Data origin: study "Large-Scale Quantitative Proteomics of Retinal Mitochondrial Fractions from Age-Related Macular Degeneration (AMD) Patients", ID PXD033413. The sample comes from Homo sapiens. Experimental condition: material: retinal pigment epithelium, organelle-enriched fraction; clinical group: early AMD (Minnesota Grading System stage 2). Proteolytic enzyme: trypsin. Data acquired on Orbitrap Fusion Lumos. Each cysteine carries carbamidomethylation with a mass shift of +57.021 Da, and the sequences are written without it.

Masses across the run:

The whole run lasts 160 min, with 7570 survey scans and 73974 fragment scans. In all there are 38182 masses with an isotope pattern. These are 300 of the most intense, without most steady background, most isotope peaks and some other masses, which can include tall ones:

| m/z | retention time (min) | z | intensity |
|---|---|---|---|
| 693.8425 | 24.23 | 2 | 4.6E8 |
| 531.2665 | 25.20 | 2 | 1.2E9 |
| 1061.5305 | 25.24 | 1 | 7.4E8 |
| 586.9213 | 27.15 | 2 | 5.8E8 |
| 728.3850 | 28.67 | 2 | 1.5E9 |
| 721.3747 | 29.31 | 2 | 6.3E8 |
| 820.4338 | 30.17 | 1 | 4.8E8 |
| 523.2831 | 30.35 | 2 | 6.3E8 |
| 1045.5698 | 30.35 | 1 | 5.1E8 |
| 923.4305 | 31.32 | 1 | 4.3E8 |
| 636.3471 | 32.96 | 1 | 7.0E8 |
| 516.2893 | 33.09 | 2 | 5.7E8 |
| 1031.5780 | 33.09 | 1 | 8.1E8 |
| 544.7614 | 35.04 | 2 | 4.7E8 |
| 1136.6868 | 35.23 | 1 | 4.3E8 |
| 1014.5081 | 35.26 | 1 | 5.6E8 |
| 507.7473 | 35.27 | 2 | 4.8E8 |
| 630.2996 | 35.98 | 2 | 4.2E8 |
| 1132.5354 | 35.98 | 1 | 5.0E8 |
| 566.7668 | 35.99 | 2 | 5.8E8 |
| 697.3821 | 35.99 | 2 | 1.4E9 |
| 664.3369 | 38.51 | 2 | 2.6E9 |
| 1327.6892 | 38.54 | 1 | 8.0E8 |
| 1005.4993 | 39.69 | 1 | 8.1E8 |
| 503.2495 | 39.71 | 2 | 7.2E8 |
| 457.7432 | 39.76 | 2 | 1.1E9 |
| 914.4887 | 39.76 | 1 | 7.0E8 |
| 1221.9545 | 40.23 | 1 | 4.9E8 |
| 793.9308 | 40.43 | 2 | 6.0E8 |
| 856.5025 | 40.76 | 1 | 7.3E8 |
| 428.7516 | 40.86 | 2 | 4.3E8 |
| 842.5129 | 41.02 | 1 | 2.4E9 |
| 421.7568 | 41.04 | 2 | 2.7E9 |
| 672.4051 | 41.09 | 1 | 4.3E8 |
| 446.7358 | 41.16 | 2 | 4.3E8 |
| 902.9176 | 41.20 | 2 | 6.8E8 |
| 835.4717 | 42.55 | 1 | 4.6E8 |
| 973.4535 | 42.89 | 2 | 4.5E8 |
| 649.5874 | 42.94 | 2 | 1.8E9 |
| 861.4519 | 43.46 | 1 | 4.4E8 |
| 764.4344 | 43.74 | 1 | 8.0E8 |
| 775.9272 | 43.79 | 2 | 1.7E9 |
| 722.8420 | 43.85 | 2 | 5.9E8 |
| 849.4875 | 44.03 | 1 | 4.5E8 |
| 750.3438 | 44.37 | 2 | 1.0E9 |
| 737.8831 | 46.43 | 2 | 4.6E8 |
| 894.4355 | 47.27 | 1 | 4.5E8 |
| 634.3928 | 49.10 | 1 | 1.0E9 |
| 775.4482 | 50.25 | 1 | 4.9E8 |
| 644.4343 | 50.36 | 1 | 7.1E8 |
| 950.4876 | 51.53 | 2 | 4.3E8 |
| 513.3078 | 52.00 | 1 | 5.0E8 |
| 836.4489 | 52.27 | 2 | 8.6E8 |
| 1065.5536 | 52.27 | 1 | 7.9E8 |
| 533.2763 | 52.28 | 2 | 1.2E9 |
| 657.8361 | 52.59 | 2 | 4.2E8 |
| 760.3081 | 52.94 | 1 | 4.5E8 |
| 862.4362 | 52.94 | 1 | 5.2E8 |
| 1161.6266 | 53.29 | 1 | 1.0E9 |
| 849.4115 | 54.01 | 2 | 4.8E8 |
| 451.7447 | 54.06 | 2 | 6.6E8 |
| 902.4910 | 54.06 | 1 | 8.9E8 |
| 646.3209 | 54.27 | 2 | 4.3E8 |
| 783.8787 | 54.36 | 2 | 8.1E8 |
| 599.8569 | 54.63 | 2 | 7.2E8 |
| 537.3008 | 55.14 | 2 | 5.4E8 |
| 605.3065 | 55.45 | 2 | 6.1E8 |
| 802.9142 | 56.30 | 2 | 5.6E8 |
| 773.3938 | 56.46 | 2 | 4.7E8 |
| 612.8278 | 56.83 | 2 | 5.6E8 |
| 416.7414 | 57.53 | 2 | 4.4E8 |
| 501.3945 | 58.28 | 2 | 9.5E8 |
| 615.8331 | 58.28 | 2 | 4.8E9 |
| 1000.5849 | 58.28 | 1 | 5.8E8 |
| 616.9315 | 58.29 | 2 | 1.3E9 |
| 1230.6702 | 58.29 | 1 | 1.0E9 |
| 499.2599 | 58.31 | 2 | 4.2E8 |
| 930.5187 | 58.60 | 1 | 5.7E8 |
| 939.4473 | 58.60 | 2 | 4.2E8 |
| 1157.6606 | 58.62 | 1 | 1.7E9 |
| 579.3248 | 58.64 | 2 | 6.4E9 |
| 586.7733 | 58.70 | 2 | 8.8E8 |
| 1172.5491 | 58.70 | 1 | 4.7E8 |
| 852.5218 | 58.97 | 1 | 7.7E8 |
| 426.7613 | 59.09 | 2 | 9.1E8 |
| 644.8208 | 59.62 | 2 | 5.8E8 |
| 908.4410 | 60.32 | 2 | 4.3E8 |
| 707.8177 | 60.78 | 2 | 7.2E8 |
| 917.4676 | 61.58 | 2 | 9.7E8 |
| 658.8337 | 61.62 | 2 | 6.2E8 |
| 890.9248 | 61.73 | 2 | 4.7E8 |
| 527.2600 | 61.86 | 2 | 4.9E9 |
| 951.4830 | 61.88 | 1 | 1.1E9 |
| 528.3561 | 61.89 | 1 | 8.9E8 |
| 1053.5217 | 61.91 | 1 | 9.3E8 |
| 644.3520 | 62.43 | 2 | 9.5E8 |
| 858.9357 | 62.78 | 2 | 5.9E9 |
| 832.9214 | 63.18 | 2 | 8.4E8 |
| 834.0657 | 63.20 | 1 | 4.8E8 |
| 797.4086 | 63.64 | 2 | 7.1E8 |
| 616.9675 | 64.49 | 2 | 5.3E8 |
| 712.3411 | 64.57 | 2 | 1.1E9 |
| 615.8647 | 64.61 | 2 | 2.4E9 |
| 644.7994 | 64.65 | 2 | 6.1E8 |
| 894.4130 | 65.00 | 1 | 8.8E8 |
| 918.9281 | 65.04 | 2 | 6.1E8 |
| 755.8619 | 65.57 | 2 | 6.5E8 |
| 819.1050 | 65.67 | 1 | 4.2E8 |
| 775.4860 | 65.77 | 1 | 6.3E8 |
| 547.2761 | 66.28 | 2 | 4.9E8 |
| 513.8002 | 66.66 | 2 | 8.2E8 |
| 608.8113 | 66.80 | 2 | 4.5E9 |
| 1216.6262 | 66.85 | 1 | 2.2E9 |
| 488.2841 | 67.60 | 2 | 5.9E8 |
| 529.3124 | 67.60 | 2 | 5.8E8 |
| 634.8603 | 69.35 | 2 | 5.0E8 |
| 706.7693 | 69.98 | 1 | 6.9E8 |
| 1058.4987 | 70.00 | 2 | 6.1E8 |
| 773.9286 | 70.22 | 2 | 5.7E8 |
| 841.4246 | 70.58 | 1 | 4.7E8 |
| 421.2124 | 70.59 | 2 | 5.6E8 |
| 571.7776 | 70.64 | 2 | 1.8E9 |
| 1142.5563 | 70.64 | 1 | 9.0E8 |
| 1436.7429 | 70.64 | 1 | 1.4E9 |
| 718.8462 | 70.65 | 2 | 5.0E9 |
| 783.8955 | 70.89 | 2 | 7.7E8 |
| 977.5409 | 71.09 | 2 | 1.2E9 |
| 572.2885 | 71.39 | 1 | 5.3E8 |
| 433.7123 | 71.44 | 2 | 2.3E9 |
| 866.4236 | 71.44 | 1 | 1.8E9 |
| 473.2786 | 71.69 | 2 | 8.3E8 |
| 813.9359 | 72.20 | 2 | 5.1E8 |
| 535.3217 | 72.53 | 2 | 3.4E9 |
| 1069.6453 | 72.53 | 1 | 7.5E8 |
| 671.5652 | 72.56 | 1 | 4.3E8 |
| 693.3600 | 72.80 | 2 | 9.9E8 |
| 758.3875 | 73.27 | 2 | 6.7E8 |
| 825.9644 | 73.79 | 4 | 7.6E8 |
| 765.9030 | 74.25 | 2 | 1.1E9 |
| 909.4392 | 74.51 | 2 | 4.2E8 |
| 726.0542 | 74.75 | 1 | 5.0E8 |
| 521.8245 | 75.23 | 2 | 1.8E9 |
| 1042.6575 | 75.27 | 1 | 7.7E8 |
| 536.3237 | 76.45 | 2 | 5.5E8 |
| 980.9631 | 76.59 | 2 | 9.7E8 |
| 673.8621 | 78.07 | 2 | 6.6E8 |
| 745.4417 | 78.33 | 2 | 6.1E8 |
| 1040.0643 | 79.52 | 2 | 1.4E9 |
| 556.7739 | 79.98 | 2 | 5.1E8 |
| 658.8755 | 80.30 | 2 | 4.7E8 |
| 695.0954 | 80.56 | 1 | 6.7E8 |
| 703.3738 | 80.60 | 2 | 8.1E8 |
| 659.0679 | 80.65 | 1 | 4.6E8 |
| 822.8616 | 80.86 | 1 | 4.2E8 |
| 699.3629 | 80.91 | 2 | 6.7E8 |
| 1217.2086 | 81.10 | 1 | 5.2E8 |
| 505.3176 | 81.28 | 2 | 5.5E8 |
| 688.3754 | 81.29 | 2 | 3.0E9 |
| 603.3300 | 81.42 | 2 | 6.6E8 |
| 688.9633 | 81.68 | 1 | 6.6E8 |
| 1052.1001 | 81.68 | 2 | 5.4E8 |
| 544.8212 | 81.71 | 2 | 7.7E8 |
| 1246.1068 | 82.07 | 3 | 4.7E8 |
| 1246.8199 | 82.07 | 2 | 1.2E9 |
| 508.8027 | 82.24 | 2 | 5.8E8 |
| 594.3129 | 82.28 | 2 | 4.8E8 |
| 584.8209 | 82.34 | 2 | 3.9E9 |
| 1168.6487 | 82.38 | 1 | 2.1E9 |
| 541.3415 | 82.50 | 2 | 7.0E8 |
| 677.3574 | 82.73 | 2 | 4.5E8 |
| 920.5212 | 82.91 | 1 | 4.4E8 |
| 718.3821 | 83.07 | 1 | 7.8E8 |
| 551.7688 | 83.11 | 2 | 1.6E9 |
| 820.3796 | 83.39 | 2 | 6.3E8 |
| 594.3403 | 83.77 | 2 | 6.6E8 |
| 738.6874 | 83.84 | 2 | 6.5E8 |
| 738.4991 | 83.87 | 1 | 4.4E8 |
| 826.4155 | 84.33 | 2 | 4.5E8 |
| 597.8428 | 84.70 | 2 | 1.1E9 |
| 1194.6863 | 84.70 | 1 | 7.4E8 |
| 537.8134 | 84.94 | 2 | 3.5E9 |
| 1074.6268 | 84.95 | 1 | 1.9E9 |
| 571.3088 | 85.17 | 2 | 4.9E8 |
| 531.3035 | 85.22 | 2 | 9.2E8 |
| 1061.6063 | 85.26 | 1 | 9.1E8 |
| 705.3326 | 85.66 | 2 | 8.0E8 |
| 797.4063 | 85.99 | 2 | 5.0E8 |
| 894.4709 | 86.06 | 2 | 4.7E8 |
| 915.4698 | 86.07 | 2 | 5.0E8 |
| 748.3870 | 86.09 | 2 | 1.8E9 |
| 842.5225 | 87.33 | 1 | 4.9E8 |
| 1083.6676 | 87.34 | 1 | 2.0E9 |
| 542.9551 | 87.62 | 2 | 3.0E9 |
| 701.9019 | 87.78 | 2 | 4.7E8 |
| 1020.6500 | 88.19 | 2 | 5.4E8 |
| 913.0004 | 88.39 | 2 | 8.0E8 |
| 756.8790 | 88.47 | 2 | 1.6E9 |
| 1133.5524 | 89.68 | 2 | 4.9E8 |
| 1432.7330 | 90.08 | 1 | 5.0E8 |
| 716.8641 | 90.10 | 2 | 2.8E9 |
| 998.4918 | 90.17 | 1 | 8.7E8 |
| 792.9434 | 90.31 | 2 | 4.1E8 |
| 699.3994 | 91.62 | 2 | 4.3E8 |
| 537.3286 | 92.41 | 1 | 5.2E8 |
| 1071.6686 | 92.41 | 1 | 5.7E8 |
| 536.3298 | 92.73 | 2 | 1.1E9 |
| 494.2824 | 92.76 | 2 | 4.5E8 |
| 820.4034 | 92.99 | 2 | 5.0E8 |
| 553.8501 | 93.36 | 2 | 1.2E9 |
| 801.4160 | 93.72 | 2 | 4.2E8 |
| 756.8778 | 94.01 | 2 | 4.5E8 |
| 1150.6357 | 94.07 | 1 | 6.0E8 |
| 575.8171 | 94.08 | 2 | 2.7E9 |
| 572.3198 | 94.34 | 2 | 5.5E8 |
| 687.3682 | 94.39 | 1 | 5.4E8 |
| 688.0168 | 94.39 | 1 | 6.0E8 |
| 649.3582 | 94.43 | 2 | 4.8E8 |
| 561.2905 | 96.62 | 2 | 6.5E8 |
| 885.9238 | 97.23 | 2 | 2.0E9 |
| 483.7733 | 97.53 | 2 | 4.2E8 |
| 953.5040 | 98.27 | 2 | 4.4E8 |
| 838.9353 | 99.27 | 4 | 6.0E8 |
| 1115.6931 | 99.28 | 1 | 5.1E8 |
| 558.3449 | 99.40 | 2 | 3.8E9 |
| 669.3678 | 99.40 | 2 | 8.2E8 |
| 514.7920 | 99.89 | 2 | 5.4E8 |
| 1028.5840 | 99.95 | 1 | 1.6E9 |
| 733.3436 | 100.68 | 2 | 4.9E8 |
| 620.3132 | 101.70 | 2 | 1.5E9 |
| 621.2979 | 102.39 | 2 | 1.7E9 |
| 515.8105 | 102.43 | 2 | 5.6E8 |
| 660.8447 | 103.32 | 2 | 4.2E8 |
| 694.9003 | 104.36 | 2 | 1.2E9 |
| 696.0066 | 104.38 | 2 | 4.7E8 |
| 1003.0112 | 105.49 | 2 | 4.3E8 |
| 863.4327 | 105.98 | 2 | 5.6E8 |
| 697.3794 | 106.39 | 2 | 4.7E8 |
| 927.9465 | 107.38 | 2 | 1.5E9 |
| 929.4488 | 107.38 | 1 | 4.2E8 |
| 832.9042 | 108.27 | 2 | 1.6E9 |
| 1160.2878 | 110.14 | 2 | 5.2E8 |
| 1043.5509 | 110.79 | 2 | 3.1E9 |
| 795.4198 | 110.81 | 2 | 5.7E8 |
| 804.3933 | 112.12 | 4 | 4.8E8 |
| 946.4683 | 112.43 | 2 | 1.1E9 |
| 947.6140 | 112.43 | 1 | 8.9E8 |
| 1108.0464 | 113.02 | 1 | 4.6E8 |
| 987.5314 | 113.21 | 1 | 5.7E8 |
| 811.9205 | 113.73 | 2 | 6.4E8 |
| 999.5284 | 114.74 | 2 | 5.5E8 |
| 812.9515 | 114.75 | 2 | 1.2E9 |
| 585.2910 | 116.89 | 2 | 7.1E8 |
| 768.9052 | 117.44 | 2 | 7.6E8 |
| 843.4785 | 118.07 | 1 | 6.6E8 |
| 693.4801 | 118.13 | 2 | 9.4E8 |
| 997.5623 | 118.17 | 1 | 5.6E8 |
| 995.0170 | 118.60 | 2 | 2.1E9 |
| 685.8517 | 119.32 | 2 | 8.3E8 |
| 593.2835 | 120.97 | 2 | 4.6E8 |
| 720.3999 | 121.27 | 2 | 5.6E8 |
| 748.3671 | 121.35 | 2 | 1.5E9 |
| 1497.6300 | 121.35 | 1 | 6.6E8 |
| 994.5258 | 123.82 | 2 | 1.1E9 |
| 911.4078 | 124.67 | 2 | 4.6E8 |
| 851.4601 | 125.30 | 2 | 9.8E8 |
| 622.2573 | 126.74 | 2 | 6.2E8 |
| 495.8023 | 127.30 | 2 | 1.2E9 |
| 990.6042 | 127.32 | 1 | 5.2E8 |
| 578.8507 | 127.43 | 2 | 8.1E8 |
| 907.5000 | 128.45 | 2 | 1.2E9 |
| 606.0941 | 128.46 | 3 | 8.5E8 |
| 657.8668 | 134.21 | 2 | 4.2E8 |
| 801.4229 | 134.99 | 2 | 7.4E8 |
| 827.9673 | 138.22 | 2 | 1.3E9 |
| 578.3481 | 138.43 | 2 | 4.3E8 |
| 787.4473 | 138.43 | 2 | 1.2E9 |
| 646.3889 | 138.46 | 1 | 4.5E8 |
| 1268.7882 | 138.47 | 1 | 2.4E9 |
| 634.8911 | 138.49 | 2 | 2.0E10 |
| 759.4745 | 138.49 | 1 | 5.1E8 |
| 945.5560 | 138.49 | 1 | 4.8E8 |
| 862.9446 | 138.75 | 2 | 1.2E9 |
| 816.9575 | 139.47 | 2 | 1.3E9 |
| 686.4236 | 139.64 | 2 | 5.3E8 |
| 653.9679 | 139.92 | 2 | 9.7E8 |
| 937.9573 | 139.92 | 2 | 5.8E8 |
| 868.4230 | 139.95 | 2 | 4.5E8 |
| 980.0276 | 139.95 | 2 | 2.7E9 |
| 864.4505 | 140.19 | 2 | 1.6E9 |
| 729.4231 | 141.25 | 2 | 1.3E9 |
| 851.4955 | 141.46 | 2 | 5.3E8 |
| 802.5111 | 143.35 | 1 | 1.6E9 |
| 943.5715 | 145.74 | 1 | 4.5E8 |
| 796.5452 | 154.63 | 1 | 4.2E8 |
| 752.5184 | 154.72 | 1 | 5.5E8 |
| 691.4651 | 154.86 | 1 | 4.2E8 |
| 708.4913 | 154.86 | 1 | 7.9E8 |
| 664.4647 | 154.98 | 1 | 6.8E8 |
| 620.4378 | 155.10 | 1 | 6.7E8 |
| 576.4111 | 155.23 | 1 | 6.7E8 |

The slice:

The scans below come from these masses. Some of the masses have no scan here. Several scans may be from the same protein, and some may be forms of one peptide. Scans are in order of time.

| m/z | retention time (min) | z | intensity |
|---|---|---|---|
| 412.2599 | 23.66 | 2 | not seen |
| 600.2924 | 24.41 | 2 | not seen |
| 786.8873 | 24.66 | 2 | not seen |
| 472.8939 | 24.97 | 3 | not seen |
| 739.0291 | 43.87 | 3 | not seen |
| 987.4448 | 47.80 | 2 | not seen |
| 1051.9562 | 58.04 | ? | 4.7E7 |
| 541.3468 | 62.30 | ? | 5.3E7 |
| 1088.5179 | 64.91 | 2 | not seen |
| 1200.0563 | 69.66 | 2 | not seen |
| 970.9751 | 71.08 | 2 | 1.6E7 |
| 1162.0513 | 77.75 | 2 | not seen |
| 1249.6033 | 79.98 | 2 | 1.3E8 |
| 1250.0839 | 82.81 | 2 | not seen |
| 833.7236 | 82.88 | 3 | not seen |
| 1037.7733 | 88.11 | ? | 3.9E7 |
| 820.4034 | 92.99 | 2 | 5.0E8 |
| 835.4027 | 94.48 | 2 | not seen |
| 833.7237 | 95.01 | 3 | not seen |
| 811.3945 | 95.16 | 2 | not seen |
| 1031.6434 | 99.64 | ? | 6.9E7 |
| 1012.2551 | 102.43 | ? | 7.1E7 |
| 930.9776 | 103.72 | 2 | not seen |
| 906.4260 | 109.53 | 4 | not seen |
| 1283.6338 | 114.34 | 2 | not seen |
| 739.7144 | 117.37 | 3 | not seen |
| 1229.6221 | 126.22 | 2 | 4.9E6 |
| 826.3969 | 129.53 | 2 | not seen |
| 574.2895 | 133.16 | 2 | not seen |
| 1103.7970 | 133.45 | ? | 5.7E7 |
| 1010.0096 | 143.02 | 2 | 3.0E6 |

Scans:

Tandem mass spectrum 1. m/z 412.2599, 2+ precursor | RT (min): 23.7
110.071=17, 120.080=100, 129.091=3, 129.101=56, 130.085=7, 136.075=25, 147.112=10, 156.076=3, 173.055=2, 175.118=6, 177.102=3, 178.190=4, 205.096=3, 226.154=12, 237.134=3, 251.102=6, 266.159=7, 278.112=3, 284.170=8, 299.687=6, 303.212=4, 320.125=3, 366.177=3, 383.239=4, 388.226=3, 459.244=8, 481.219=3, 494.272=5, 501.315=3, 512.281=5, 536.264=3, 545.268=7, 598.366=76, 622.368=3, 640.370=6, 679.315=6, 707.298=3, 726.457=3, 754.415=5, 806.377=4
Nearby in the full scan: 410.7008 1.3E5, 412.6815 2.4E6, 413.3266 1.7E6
Candidates: {"PKPINVR": "65%", "PKPPRTK": "35%"}
Annotation for the first candidate: {"y1": 175.12, "b2": 226.15, "y5++": 299.69, "y3": 388.23, "y4": 501.32, "y5": 598.37, "y6": 726.46}
Likely co-fragmented peptide: FGDYNKEVHK [z=3] - y1 147.11, b2 205.10, y2 284.17, b3 320.13, y3 383.24, y4 512.28, y5 640.37, y6 754.42

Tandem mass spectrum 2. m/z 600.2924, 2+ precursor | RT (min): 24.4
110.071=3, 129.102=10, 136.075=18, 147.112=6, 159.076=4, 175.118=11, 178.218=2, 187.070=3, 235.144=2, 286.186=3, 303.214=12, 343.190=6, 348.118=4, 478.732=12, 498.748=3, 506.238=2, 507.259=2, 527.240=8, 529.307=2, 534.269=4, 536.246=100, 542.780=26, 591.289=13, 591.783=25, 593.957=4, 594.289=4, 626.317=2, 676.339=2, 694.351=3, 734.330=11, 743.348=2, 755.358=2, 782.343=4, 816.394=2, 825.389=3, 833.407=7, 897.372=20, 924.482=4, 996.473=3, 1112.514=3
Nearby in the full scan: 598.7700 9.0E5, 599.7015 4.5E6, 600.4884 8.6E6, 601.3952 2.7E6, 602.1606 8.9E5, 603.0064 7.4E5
Candidates: {"DAYREFDRK": "99%"}
Annotation: {"y1-H2O": 129.10, "imm(Y)": 136.08, "y1": 147.11, "a2": 159.08, "b2": 187.07, "y2-NH3": 286.19, "y2": 303.21, "y7-NH3++": 498.75, "b4": 506.24, "y7++": 507.26, "b8++": 527.24, "y8-NH3++": 534.27, "y8++": 542.78, "parent-H2O++": 591.29, "parent-NH3++": 591.78, "y5-H2O": 676.34, "y5": 694.35, "b6": 782.34, "b7": 897.37}

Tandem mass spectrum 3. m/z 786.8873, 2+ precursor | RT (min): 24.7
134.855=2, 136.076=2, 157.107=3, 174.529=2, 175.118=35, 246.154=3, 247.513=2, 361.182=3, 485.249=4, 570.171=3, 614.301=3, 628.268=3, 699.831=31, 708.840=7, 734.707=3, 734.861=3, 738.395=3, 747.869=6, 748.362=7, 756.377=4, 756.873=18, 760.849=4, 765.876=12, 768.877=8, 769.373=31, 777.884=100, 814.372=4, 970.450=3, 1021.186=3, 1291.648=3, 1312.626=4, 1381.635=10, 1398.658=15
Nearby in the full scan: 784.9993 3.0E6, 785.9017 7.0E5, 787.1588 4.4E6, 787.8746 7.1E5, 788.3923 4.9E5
Candidates: {"RAQEEAERLEADR": "99%"}
Annotation: {"y1-H2O": 157.11, "y1": 175.12, "y3": 361.18, "b4": 485.25, "b5": 614.30, "b12++": 699.83, "y12++": 708.84, "parent-H2O++": 777.88, "b7": 814.37, "b12-NH3": 1381.64, "b12": 1398.66}

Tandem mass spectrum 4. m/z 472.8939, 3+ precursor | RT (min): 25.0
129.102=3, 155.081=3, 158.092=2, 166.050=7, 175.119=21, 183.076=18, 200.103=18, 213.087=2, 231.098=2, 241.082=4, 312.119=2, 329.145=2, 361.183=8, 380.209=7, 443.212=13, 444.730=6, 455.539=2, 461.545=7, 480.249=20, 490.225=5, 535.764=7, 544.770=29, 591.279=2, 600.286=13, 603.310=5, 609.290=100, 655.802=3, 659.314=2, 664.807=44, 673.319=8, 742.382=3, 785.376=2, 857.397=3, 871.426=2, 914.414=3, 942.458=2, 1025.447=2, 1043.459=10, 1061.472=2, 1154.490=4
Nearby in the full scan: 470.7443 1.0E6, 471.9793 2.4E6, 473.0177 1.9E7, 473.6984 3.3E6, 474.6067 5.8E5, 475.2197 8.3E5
Against scan 3, this peptide measures about 156.10 Da lighter. Recurring here: scan 3's y1 and y3. Moved by the same mass: that scan's b4 to 329.15 (b3 here).
Candidates: {"AQEEAERLEADR": "99%"}
Annotation: {"y1-NH3": 158.09, "y1": 175.12, "b2-NH3": 183.08, "b2": 200.10, "b3-NH3": 312.12, "b3": 329.15, "y3": 361.18, "y6++": 380.21, "y7++": 444.73, "y8++": 480.25, "y4": 490.23, "y9-H2O++": 535.76, "y9++": 544.77, "y10-H2O++": 600.29, "y5": 603.31, "y10++": 609.29, "y11-NH3++": 664.81, "y11++": 673.32, "y6-NH3": 742.38, "y7-NH3": 871.43, "y8-NH3": 942.46}

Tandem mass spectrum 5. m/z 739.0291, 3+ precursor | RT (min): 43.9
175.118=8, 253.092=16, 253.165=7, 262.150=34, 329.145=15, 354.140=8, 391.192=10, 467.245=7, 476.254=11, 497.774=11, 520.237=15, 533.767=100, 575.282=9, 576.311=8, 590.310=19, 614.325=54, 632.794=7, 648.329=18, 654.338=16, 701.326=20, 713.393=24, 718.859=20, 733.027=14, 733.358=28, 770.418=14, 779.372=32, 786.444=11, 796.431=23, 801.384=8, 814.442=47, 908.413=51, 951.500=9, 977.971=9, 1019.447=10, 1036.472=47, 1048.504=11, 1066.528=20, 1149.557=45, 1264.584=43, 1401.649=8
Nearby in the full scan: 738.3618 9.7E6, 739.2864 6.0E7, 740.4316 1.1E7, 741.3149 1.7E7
Candidates: {"LRGTADVTHDLQEMKEESR": "99%"}
Annotation: {"y1": 175.12, "HD internal": 253.09, "b2-NH3": 253.17, "y2": 262.15, "THD internal": 354.14, "y3": 391.19, "b9-H2O++": 467.25, "b9++": 476.25, "y4": 520.24, "b10++": 533.77, "y9++": 575.28, "b11++": 590.31, "b6": 614.33, "y10++": 632.79, "y5": 648.33, "b12++": 654.34, "y11++": 701.33, "b7": 713.39, "b13++": 718.86, "parent-H2O+++": 733.03, "parent-NH3+++": 733.36, "y6": 779.37, "a8": 786.44, "b8-H2O": 796.43, "y13++": 801.38, "b8": 814.44, "y7": 908.41, "b9": 951.50, "y8-NH3": 1019.45, "y8": 1036.47, "b10": 1066.53, "y9": 1149.56, "y10": 1264.58, "y11": 1401.65}

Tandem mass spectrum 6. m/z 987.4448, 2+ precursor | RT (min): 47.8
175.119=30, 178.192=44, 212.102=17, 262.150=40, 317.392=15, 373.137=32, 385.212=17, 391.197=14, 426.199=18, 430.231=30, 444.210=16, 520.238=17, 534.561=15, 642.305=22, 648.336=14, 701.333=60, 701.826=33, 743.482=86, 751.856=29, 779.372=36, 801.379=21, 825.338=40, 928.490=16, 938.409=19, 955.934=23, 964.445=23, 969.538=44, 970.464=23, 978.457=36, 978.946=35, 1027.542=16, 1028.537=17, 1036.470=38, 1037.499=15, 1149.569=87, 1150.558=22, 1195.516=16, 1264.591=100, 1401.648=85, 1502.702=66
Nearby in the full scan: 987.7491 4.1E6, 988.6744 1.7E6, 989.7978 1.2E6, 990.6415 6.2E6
Candidates: {"GT[+27.9949]ADVTHDLQEMKEESR": "30%", "[+27.9949]-GTADVTHDLQEMKEESR": "20%"}
Annotation for the first candidate: {"y1": 175.12, "y2": 262.15, "b4": 373.14, "y3": 391.20, "y4": 520.24, "y5": 648.34, "y11++": 701.33, "y12++": 751.86, "y6": 779.37, "y13++": 801.38, "b8": 825.34, "b9": 938.41, "parent-H2O++": 978.46, "parent-NH3++": 978.95, "y8": 1036.47, "y9": 1149.57, "b11": 1195.52, "y10": 1264.59, "y11": 1401.65, "y12": 1502.70}

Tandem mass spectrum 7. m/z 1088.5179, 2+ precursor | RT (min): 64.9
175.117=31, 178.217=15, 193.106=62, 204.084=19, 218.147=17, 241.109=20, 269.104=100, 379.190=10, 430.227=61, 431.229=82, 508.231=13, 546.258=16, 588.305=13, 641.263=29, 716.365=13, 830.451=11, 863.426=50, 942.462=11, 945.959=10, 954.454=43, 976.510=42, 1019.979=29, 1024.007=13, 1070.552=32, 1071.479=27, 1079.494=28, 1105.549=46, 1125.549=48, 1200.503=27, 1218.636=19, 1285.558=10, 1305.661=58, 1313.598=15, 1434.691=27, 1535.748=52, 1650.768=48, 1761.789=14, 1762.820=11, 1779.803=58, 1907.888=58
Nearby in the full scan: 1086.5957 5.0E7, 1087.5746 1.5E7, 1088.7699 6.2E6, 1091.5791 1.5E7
Candidates: {"HMKEDTESLEIFQNEVAR": "99%"}
Annotation: {"y1": 175.12, "a2": 241.11, "b2": 269.10, "b3-H2O": 379.19, "b4-H2O": 508.23, "y5": 588.31, "b5": 641.26, "y6": 716.37, "y7": 863.43, "y16-NH3++": 945.96, "y16++": 954.45, "y8": 976.51, "y17++": 1019.98, "b9": 1071.48, "parent-H2O++": 1079.49, "y9": 1105.55, "b10": 1200.50, "y10": 1218.64, "y11": 1305.66, "b11": 1313.60, "y12": 1434.69, "y13": 1535.75, "y14": 1650.77, "y15-H2O": 1761.79, "y15-NH3": 1762.82, "y15": 1779.80, "y16": 1907.89}

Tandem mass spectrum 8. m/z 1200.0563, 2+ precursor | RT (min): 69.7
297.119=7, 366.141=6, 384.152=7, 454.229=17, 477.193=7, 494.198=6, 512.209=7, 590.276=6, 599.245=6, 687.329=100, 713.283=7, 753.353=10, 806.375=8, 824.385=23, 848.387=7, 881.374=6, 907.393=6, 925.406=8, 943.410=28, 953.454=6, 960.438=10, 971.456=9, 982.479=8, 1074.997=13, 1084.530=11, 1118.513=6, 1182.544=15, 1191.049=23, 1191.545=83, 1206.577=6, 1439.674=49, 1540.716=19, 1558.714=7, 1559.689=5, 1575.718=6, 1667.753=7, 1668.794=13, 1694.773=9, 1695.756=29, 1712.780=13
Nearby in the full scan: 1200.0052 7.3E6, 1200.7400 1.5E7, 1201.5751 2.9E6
Candidates: {"QGGASQSDKTPEELFHPLGADSQ": "90%"}
Annotation: {"b4-NH3": 297.12, "b5-NH3": 384.15, "PLGAD internal": 454.23, "y5": 477.19, "b6-NH3": 512.21, "y6": 590.28, "b7-NH3": 599.25, "y7": 687.33, "b8-H2O": 713.28, "PEELFH internal": 753.35, "y8-H2O": 806.38, "y8": 824.39, "b16-NH3++": 848.39, "b10-NH3": 943.41, "y9-H2O": 953.45, "b10": 960.44, "y9": 971.46, "b21-NH3++": 1075.00, "y10": 1084.53, "b22-NH3++": 1118.51, "parent-H2O++": 1191.05, "parent-NH3++": 1191.55, "y13": 1439.67, "y14": 1540.72, "b15-NH3": 1558.71, "b15": 1575.72, "b16-H2O": 1694.77, "b16-NH3": 1695.76, "b16": 1712.78}

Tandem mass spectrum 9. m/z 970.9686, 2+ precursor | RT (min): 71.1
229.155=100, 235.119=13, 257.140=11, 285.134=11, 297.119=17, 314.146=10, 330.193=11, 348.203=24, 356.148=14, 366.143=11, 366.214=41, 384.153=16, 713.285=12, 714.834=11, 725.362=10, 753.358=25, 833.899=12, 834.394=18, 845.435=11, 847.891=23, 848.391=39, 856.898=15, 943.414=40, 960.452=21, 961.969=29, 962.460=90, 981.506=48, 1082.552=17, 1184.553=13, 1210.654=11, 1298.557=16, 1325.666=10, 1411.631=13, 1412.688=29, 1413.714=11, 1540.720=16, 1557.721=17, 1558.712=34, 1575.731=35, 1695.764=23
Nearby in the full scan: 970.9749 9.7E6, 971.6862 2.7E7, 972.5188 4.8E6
Relative to scan 8, this peptide measures about 458.18 Da lighter. The peaks in common include that scan's b15. Moved by the same mass: that scan's y7 to 229.16 (y2 here), y8 to 366.21 (y3 here), y13 to 981.51 (y8 here), y14 to 1082.55 (y9 here).
Candidates: {"QGGASQSDKTPEELFHPL": "99%"}
Annotation: {"y2": 229.16, "HP internal": 235.12, "FH-CO internal": 257.14, "FH internal": 285.13, "b4-NH3": 297.12, "b4": 314.15, "y3-H2O": 348.20, "PEE internal": 356.15, "y3": 366.21, "b5-NH3": 384.15, "b8-H2O": 713.29, "b14++": 714.83, "PEELFH internal": 753.36, "b16-H2O++": 847.89, "b16-NH3++": 848.39, "b16++": 856.90, "b10-NH3": 943.41, "parent-H2O++": 961.97, "parent-NH3++": 962.46, "y8": 981.51, "y9": 1082.55, "y10": 1210.65, "b13-NH3": 1298.56, "y11": 1325.67, "b14-NH3": 1411.63, "b15-H2O": 1557.72, "b15-NH3": 1558.71, "b15": 1575.73, "b16-NH3": 1695.76}

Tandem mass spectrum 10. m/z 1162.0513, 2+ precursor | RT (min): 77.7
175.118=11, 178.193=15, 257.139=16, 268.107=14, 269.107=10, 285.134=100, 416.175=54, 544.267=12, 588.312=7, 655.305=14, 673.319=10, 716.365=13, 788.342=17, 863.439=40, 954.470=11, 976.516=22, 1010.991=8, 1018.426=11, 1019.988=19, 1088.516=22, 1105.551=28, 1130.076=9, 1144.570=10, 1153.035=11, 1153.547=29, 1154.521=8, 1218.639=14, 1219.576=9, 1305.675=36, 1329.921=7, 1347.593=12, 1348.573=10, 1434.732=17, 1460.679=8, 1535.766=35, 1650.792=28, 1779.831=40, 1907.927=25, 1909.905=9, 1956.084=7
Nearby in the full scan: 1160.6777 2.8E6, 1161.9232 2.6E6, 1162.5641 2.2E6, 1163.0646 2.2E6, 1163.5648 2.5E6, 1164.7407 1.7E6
Compared with scan 7, this peptide measures about 147.07 Da heavier. The peaks in common include scan 7's y10, y11, y13, y14, y15, y16, y16++ and y17++. Moved by the same mass: scan 7's b2 to 416.18 (b3 here), b5 to 788.34 (b6 here), b10 to 1347.59 (b11 here), b11 to 1460.68 (b12 here).
Candidates: {"FHMKEDTESLEIFQNEVAR": "99%"}
Annotation: {"y1": 175.12, "a2": 257.14, "HM internal": 269.11, "b2": 285.13, "b3": 416.18, "b4": 544.27, "y5": 588.31, "b5-H2O": 655.31, "b5": 673.32, "y6": 716.37, "b6": 788.34, "y7": 863.44, "y16++": 954.47, "y8": 976.52, "y17-H2O++": 1010.99, "b8": 1018.43, "y17++": 1019.99, "y18++": 1088.52, "y9": 1105.55, "parent-H2O++": 1153.04, "parent-NH3++": 1153.55, "y10": 1218.64, "y11": 1305.68, "b11": 1347.59, "y12": 1434.73, "b12": 1460.68, "y13": 1535.77, "y14": 1650.79, "y15": 1779.83, "y16": 1907.93}

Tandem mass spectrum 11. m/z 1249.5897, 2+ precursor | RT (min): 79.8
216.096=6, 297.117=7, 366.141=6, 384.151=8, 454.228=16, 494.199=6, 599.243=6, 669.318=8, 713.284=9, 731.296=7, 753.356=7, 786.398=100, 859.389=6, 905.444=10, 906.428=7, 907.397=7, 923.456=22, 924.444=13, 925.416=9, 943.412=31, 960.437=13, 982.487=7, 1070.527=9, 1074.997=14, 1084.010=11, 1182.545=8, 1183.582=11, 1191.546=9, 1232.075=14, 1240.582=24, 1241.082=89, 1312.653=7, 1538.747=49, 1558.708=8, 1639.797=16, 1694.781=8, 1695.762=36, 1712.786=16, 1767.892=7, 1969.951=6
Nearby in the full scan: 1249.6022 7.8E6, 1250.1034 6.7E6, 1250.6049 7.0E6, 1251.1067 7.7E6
Compared with scan 8, the neutral mass is about 99.07 Da heavier. Shared peaks include that scan's b10 and b16. Moved by the same mass: that scan's y7 to 786.40 (y8 here), y8 to 923.46 (y9 here), y9 to 1070.53 (y10 here), y13 to 1538.75 (y14 here), y14 to 1639.80 (y15 here).
Candidates: {"QGGASQSDKTPEELFHPLGADSQV": "90%"}
Annotation: {"SQ internal": 216.10, "b4-NH3": 297.12, "b5-NH3": 384.15, "PLGAD internal": 454.23, "b7-NH3": 599.24, "b8-H2O": 713.28, "b8": 731.30, "PEELFH internal": 753.36, "y8": 786.40, "b9": 859.39, "y9-H2O": 905.44, "y9-NH3": 906.43, "y9": 923.46, "b10-NH3": 943.41, "b10": 960.44, "y10": 1070.53, "b21-NH3++": 1075.00, "y20-H2O++": 1084.01, "b23-NH3++": 1182.55, "parent-H2O++": 1240.58, "parent-NH3++": 1241.08, "y12": 1312.65, "y14": 1538.75, "b15-NH3": 1558.71, "y15": 1639.80, "b16-H2O": 1694.78, "b16-NH3": 1695.76, "b16": 1712.79, "y16": 1767.89, "y18": 1969.95}

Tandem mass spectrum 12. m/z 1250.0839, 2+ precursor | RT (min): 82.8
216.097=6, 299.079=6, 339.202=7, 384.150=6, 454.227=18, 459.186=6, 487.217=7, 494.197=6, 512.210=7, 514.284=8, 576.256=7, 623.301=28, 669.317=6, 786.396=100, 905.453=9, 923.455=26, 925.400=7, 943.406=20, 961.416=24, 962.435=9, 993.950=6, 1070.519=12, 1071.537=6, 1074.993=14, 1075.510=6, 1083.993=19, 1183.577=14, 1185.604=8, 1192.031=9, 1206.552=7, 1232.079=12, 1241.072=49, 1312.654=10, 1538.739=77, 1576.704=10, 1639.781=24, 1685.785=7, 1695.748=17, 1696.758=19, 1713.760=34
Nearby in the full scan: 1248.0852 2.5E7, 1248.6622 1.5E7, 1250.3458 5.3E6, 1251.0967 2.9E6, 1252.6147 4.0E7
Compared with scan 11, the neutral mass is about 0.99 Da heavier. The peaks in common include scan 11's y8, y9, y10, y12, y14 and y15. Shifted by that mass: that scan's b10 to 961.42, b16 to 1713.76.
Candidates: {"Q[+0.9840]GGASQSDKTPEELFHPLGADSQV": "55%", "QGGASQ[+0.9840]SDKTPEELFHPLGADSQV": "30%"}
Annotation for the first candidate: {"a3": 216.10, "PLGA internal": 339.20, "b5-H2O": 384.15, "PLGAD internal": 454.23, "b6-H2O": 512.21, "y6": 576.26, "y8": 786.40, "y9": 923.46, "b10-H2O": 943.41, "b10": 961.42, "y10": 1070.52, "b21-H2O++": 1074.99, "b21++": 1083.99, "parent-H2O++": 1241.07, "y12": 1312.65, "y14": 1538.74, "b15": 1576.70, "y15": 1639.78, "b16-H2O": 1695.75, "b16-H2O isotope": 1696.76, "b16": 1713.76}

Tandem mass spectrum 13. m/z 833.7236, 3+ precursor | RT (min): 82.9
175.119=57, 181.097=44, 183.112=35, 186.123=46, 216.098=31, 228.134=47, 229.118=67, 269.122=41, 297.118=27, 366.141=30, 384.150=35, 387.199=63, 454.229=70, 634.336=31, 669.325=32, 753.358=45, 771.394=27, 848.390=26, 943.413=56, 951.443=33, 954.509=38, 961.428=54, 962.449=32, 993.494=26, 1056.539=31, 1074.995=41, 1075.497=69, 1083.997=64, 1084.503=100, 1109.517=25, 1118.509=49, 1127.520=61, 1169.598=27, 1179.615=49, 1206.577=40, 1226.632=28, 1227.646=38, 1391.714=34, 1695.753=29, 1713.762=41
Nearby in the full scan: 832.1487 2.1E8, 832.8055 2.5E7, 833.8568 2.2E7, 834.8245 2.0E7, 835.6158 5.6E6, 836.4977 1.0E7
Candidates: {"QGGASQ[+0.9840]SDKTPEELFHPLGADSQV": "35%", "Q[+0.9840]GGASQSDKTPEELFHPLGADSQV": "20%"}
Annotation for the first candidate: {"SQ internal": 216.10, "y2-H2O": 228.13, "y2-NH3": 229.12, "b4-NH3": 297.12, "b5-NH3": 384.15, "PLGAD internal": 454.23, "PEELFH internal": 753.36, "b16-H2O++": 848.39, "b10-H2O": 943.41, "b10": 961.43, "b18++": 962.45, "b21-H2O++": 1075.00, "b21-NH3++": 1075.50, "b21++": 1084.00, "y20-H2O++": 1084.50, "b22-H2O++": 1118.51, "b22++": 1127.52, "b16-H2O": 1695.75, "b16": 1713.76}

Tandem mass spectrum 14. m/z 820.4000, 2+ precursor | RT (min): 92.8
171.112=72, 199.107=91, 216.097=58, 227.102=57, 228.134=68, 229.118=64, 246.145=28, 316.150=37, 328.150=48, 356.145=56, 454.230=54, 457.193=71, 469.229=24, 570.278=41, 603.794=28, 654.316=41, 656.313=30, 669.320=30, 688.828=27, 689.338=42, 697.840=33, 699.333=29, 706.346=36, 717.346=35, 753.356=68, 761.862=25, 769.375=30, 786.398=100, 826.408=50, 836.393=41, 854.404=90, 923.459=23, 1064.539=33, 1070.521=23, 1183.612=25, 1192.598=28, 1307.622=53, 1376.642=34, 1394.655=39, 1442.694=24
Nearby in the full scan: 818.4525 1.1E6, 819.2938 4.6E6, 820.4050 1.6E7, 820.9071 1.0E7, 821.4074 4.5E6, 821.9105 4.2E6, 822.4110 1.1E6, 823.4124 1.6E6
Compared with scan 11, this peptide measures about 858.38 Da lighter. Shared peaks include scan 11's y8, y9 and y10. Moved by the same mass: that scan's b16 to 854.40 (b7 here).
Candidates: {"TPEELFHPLGADSQV": "95%"}
Annotation: {"a2": 171.11, "b2": 199.11, "SQ internal": 216.10, "PE internal": 227.10, "y2-H2O": 228.13, "y2-NH3": 229.12, "y2": 246.15, "y3-NH3": 316.15, "b3": 328.15, "PEE internal": 356.15, "PLGAD internal": 454.23, "b4": 457.19, "PEEL internal": 469.23, "b5": 570.28, "b12++": 654.32, "b13-H2O++": 688.83, "b6-H2O": 699.33, "b6": 717.35, "PEELFH internal": 753.36, "b14++": 761.86, "y8-NH3": 769.38, "y8": 786.40, "a7": 826.41, "b7-H2O": 836.39, "b7": 854.40, "y9": 923.46, "b9": 1064.54, "y10": 1070.52, "y11": 1183.61, "b11": 1192.60, "b12": 1307.62, "b13-H2O": 1376.64, "b13": 1394.66}

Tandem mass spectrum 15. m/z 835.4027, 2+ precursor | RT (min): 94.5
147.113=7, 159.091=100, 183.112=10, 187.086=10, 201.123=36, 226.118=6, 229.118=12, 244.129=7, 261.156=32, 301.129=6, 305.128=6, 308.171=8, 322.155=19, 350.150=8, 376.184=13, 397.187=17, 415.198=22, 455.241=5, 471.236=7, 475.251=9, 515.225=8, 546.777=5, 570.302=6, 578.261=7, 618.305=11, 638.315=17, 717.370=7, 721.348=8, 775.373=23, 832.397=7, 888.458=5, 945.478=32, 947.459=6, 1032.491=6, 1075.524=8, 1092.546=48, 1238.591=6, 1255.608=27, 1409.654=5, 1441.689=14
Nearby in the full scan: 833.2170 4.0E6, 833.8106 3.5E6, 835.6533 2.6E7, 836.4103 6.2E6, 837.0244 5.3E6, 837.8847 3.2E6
Candidates: {"EVWYFGLHYVDNK": "99%"}
Annotation: {"y1": 147.11, "imm(W)": 159.09, "a2": 201.12, "b2": 229.12, "y2-NH3": 244.13, "y2": 261.16, "HY internal": 301.13, "GLH internal": 308.17, "WY-CO internal": 322.16, "WY internal": 350.15, "y3": 376.18, "b3-H2O": 397.19, "b3": 415.20, "FGLH internal": 455.24, "GLHY internal": 471.24, "y4": 475.25, "HYVD internal": 515.23, "y9++": 546.78, "b4": 578.26, "y5": 638.32, "y11++": 721.35, "y6": 775.37, "y7": 888.46, "y8": 945.48, "b8": 1032.49, "y9-NH3": 1075.52, "y9": 1092.55, "y10-NH3": 1238.59, "y10": 1255.61, "b11": 1409.65, "y11": 1441.69}

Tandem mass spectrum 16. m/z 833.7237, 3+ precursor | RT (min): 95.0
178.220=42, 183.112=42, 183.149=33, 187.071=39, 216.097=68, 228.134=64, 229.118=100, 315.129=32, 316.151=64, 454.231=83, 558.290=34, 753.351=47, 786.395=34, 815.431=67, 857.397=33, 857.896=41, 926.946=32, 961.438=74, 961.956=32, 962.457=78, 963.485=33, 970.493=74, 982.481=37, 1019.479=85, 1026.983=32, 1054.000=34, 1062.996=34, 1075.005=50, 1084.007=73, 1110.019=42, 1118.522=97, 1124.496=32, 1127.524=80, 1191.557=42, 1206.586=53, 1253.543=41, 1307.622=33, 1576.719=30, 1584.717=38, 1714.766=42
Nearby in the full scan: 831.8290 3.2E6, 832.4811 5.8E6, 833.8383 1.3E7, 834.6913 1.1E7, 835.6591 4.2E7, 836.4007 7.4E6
Relative to scan 14, the neutral mass is about 859.36 Da heavier. Recurring here: that scan's y8. Shifted by that mass, divided by the ion's charge: scan 14's b6 to 1576.72 (b15 here), b12++ to 1084.01 (b21++ here), b14++ to 1191.56 (b23++ here).
Candidates: {"Q[+0.9840]GGASQSDKTPEELFHPLGADSQV": "55%", "QGGASQ[+0.9840]SDKTPEELFHPLGADSQV": "25%"}
Annotation for the first candidate: {"b2": 187.07, "a3": 216.10, "y2-H2O": 228.13, "y2-NH3": 229.12, "b4": 315.13, "y3-NH3": 316.15, "PLGAD internal": 454.23, "y8": 786.40, "b16++": 857.40, "b16++ isotope": 857.90, "b10": 961.44, "b18++": 962.46, "b21-H2O++": 1075.01, "b21++": 1084.01, "b22-H2O++": 1118.52, "b22++": 1127.52, "b23++": 1191.56, "b15": 1576.72}

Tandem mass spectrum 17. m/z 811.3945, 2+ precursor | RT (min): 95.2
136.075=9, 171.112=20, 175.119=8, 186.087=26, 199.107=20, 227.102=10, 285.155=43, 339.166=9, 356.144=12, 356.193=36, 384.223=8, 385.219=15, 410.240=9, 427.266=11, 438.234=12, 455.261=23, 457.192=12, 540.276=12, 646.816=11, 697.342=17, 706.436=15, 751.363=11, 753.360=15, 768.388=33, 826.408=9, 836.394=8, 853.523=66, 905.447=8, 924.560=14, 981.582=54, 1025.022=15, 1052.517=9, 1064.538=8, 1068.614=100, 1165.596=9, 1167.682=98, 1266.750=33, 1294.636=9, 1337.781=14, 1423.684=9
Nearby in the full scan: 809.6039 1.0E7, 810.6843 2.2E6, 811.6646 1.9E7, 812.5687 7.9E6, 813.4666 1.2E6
Against scan 14, this peptide measures about 18.01 Da lighter. The peaks in common include scan 14's b2, b4 and b9. Moved by the same mass: scan 14's y8 to 768.39, y9 to 905.45, y10 to 1052.52, y11 to 1165.60.
Candidates: {"TPEELFHPLGAD[-18.0106]SQV": "70%", "TPEELFHPLGADS[-18.0106]QV": "15%"}
Annotation for the first candidate: {"a2": 171.11, "b2": 199.11, "b4": 457.19, "y8-NH3": 751.36, "y8": 768.39, "b7-H2O": 836.39, "y9": 905.45, "y10": 1052.52, "b9": 1064.54, "y11": 1165.60, "y12": 1294.64, "y13": 1423.68}

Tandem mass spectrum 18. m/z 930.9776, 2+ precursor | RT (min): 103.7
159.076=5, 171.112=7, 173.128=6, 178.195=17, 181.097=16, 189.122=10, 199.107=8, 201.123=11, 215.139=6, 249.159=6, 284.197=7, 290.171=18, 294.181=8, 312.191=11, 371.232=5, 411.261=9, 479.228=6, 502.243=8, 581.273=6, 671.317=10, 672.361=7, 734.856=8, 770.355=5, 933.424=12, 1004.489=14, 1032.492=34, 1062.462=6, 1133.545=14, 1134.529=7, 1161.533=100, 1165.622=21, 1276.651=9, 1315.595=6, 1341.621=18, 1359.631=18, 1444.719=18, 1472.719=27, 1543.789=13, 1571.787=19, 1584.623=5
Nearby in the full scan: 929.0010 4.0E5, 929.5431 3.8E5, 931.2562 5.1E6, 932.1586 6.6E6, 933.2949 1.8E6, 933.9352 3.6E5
Candidates: {"VMDRPGNYVEPTIVTGL": "99%"}
Annotation: {"TG internal": 159.08, "y2-H2O": 171.11, "VT-CO internal": 173.13, "PT-H2O internal": 181.10, "y2": 189.12, "PT internal": 199.11, "VT internal": 201.12, "TI internal": 215.14, "y3": 290.17, "PTI-H2O internal": 294.18, "PTI internal": 312.19, "y4-H2O": 371.23, "PTIV internal": 411.26, "b4": 502.24, "b10++": 581.27, "b12-H2O++": 671.32, "b7": 770.36, "b8": 933.42, "b9": 1032.49, "a10": 1133.55, "b10": 1161.53, "b12-H2O": 1341.62, "b12": 1359.63, "a13": 1444.72, "b13": 1472.72, "a14": 1543.79, "b14": 1571.79}

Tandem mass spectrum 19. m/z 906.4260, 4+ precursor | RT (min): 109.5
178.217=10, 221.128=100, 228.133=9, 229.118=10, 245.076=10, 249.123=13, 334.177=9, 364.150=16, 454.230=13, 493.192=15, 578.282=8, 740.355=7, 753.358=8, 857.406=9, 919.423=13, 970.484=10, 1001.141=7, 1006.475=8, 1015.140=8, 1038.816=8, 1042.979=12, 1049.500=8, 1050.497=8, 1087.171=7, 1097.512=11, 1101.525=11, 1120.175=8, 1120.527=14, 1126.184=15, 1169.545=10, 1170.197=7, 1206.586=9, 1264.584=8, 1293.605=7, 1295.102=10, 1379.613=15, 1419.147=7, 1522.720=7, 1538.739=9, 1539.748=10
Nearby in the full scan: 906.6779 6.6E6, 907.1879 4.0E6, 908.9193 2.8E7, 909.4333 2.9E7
Candidates: {"TFDEIASGFRQ[+0.9840]GGASQSDKTPEELFHPLGADSQV": "30%", "TFDEIASGFRQGGASQ[+0.9840]SDKTPEELFHPLGADSQV": "20%"}
Annotation for the first candidate: {"a2": 221.13, "y2-H2O": 228.13, "y2-NH3": 229.12, "DE internal": 245.08, "b2": 249.12, "b3": 364.15, "PLGAD internal": 454.23, "b4": 493.19, "PEELFH internal": 753.36, "y29+++": 1006.48, "b20++": 1042.98, "y19++": 1049.50, "y31+++": 1087.17, "b31+++": 1097.51, "b26++": 1419.15, "y14": 1538.74, "y14 isotope": 1539.75}

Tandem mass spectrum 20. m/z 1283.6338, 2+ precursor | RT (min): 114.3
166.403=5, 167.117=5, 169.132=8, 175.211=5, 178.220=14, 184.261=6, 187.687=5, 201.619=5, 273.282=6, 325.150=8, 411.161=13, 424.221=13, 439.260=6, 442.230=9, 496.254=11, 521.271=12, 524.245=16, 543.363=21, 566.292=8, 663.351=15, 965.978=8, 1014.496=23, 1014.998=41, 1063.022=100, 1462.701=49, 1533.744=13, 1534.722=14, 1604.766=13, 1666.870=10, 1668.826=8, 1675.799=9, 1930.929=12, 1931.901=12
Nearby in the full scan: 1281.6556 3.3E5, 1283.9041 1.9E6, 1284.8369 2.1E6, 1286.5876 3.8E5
Candidates: {"SGTPVPPPSAAAAPASGEMTMDALLAR": "90%"}
Annotation: {"b4-H2O": 325.15, "b5-H2O": 424.22, "b5": 442.23, "b6-H2O": 521.27, "y5": 543.36, "y20++": 965.98, "y21++": 1014.50, "y21++ isotope": 1015.00, "y22++": 1063.02, "y14": 1462.70, "y15": 1533.74, "y16": 1604.77, "y17": 1675.80, "y20": 1930.93}

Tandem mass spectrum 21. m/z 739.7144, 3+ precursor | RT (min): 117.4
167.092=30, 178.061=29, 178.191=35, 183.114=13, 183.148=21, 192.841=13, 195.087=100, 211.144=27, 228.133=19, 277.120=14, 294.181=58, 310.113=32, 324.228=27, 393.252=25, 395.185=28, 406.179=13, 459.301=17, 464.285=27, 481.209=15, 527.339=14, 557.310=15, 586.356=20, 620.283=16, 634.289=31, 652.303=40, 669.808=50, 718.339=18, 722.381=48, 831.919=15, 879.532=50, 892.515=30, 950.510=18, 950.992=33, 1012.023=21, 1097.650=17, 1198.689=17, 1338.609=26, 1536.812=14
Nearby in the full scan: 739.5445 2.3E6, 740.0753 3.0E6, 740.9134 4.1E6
Candidates: {"GHDASIAHTETFAPILYVFK": "99%"}
Annotation: {"a2": 167.09, "PI-CO internal": 183.15, "b2": 195.09, "PI internal": 211.14, "y2": 294.18, "b3": 310.11, "PIL internal": 324.23, "y3": 393.25, "b8++": 395.19, "PILYV internal": 586.36, "b12++": 634.29, "b7": 652.30, "b13++": 669.81, "b14++": 718.34, "y7": 879.53, "y18++": 1012.02, "y9": 1097.65, "y10": 1198.69, "b13": 1338.61}

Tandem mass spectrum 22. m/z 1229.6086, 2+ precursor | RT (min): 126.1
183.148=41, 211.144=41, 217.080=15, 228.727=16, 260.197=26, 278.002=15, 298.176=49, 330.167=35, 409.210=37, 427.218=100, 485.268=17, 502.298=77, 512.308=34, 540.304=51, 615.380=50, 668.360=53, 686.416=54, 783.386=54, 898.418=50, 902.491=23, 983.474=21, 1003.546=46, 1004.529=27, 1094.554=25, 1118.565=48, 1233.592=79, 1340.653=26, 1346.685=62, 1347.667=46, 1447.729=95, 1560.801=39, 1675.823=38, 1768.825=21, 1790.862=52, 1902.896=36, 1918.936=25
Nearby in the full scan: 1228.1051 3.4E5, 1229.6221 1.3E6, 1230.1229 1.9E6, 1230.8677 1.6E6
Candidates: {"PLSELQDDLTLDDTSEALNQLK": "99%"}
Annotation: {"a2": 183.15, "b2": 211.14, "SE internal": 217.08, "y2": 260.20, "b3": 298.18, "LSE internal": 330.17, "b4-H2O": 409.21, "b4": 427.22, "y4-NH3": 485.27, "y4": 502.30, "a5": 512.31, "b5": 540.30, "y5": 615.38, "b6": 668.36, "y6": 686.42, "b7": 783.39, "b8": 898.42, "y8": 902.49, "y9": 1003.55, "y10": 1118.57, "y11": 1233.59, "b12": 1340.65, "y12": 1346.69, "y13": 1447.73, "y14": 1560.80, "y15": 1675.82, "y16": 1790.86, "y17": 1918.94}

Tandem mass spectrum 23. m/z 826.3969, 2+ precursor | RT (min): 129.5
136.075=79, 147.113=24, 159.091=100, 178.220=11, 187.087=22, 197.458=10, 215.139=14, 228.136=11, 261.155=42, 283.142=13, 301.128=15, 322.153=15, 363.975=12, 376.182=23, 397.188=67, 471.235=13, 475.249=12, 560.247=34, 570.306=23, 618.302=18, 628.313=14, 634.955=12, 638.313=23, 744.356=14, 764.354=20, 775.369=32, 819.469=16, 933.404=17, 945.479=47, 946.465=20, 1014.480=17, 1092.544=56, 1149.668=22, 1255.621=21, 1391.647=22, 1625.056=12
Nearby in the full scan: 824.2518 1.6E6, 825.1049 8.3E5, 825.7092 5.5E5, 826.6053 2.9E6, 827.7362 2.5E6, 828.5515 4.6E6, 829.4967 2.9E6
Against scan 15, this peptide measures about 18.01 Da lighter. Shared peaks include scan 15's y2, y3, y4, y5, y6, y8, y9 and y10. Shifted by that mass: scan 15's b3 to 397.19, b4 to 560.25, b8 to 1014.48, b11 to 1391.65.
Candidates: {"[-18.0106]-EVWYFGLHYVDNK": "75%"}
Annotation: {"imm(Y)": 136.08, "y1": 147.11, "imm(W)": 159.09, "y2": 261.16, "HY internal": 301.13, "y3": 376.18, "b3": 397.19, "GLHY internal": 471.24, "y4": 475.25, "b4": 560.25, "y10++": 628.31, "y5": 638.31, "y6": 775.37, "y8": 945.48, "b8": 1014.48, "y9": 1092.54, "y10": 1255.62, "b11": 1391.65}

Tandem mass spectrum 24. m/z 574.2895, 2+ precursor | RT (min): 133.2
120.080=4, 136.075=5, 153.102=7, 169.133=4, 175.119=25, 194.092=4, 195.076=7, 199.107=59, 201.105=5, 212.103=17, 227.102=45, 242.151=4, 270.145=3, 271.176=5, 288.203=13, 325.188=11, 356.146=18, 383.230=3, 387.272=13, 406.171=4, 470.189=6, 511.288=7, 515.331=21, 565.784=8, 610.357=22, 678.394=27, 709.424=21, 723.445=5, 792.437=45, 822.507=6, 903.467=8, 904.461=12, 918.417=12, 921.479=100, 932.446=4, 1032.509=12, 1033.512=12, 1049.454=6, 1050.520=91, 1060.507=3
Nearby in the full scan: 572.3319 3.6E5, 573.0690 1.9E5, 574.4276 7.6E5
Candidates: {"PEENYQVLR": "99%"}
Annotation: {"imm(Y)": 136.08, "y1": 175.12, "a2": 199.11, "b2": 227.10, "y2-NH3": 271.18, "y2": 288.20, "b3": 356.15, "y3": 387.27, "NYQ internal": 406.17, "b4": 470.19, "y4": 515.33, "parent-NH3++": 565.78, "y5": 678.39, "y6": 792.44, "y7-H2O": 903.47, "y7-NH3": 904.46, "y7": 921.48, "y8-H2O": 1032.51, "y8-H2O isotope": 1033.51, "y8": 1050.52}

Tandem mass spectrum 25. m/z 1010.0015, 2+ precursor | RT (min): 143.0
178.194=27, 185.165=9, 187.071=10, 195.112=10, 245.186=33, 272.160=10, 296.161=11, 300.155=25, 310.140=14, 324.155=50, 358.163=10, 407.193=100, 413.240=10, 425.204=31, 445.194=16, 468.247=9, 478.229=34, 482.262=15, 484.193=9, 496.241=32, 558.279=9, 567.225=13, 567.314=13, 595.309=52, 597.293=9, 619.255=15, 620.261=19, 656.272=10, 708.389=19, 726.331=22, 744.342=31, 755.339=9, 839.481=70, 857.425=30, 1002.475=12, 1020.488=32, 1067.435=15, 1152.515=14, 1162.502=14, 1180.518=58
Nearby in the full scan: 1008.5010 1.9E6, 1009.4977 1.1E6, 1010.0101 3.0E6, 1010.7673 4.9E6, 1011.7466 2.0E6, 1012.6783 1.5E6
Candidates: {"EGILSDEIYCPPETAVLL": "90%"}
Annotation: {"b2": 187.07, "PP internal": 195.11, "y2": 245.19, "a3": 272.16, "b3": 300.16, "PPE internal": 324.16, "DEI internal": 358.16, "b4": 413.24, "PPET internal": 425.20, "LSDE internal": 445.19, "b5-H2O": 482.26, "PPETA internal": 496.24, "PPETAV internal": 595.31, "b6-H2O": 597.29, "b7-H2O": 726.33, "b7": 744.34, "y8": 839.48, "b8": 857.43, "b9-H2O": 1002.48, "b9": 1020.49, "b10-H2O": 1162.50, "b10": 1180.52}

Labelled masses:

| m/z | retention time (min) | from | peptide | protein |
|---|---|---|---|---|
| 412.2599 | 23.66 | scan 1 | PKPINVR (uncertain) | EZR (or a close relative), if the peptide is right |
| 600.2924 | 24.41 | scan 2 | DAYREFDRK | ARHGAP1 |
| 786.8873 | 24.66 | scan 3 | RAQEEAERLEADR | EZR |
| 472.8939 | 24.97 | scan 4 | AQEEAERLEADR | EZR |
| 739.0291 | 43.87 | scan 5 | LRGTADVTHDLQEMKEESR | SLC2A1 |
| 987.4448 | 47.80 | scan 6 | GT[+27.9949]ADVTHDLQEMKEESR (only a guess) | SLC2A1, if the peptide is right |
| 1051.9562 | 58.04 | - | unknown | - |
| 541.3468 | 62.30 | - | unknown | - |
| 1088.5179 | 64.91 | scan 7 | HMKEDTESLEIFQNEVAR | ERP44 |
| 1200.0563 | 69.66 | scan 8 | QGGASQSDKTPEELFHPLGADSQ | SLC2A1 |
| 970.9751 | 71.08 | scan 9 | QGGASQSDKTPEELFHPL | SLC2A1 |
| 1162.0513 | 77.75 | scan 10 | FHMKEDTESLEIFQNEVAR | ERP44 |
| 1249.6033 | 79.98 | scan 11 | QGGASQSDKTPEELFHPLGADSQV | SLC2A1 |
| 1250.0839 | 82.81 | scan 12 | Q[+0.9840]GGASQSDKTPEELFHPLGADSQV (site uncertain) | SLC2A1 |
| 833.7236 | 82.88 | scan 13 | QGGASQ[+0.9840]SDKTPEELFHPLGADSQV (only a guess) | SLC2A1, if the peptide is right |
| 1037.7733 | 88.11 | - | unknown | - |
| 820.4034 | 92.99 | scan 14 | TPEELFHPLGADSQV | SLC2A1 |
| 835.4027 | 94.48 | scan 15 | EVWYFGLHYVDNK | EZR |
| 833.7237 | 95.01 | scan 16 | Q[+0.9840]GGASQSDKTPEELFHPLGADSQV (uncertain) | SLC2A1, if the peptide is right |
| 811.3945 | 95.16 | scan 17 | TPEELFHPLGAD[-18.0106]SQV (site uncertain) | SLC2A1 |
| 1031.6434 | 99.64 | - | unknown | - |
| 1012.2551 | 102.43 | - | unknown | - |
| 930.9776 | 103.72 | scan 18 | VMDRPGNYVEPTIVTGL | ALDH7A1 |
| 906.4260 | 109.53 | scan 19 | TFDEIASGFRQ[+0.9840]GGASQSDKTPEELFHPLGADSQV (only a guess) | SLC2A1, if the peptide is right |
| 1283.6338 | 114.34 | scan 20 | SGTPVPPPSAAAAPASGEMTMDALLAR | ANKLE2 |
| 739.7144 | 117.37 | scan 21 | GHDASIAHTETFAPILYVFK | ALDH7A1 |
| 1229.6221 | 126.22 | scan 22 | PLSELQDDLTLDDTSEALNQLK | ARHGAP1 |
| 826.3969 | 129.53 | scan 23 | [-18.0106]-EVWYFGLHYVDNK (uncertain) | EZR, if the peptide is right |
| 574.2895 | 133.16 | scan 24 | PEENYQVLR | ARHGAP1 |
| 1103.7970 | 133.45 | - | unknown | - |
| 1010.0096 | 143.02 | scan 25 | EGILSDEIYCPPETAVLL | EZR |

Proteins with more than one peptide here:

- Scans 2, 22 and 24: 3 peptides of Rho GTPase-activating protein 1 (ARHGAP1, Q07960). These scans cover residues 3-24, 142-150 and 361-369 of its 439 residues.
- Scans 3, 4, 15 and 25: 4 peptides of Ezrin (EZR, P15311). These scans cover residues 41-53, 108-125 and 381-393 of its 586 residues. Scans 1 and 23 may belong here too.
- Scans 5, 8, 9, 11, 12, 14 and 17: 5 peptides of Solute carrier family 2, facilitated glucose transporter member 1 (SLC2A1, P11166). These scans cover residues 231-249 and 469-492 of its 492 residues. Scans 6, 13, 16 and 19 may belong here too.
- Scans 7 and 10: 2 peptides of Endoplasmic reticulum resident protein 44 (ERP44, Q9BS26). These scans cover residues 267-285 of its 406 residues.
- Scans 18 and 21: 2 peptides of Alpha-aminoadipic semialdehyde dehydrogenase (ALDH7A1, P49419). These scans cover residues 401-437 of its 539 residues.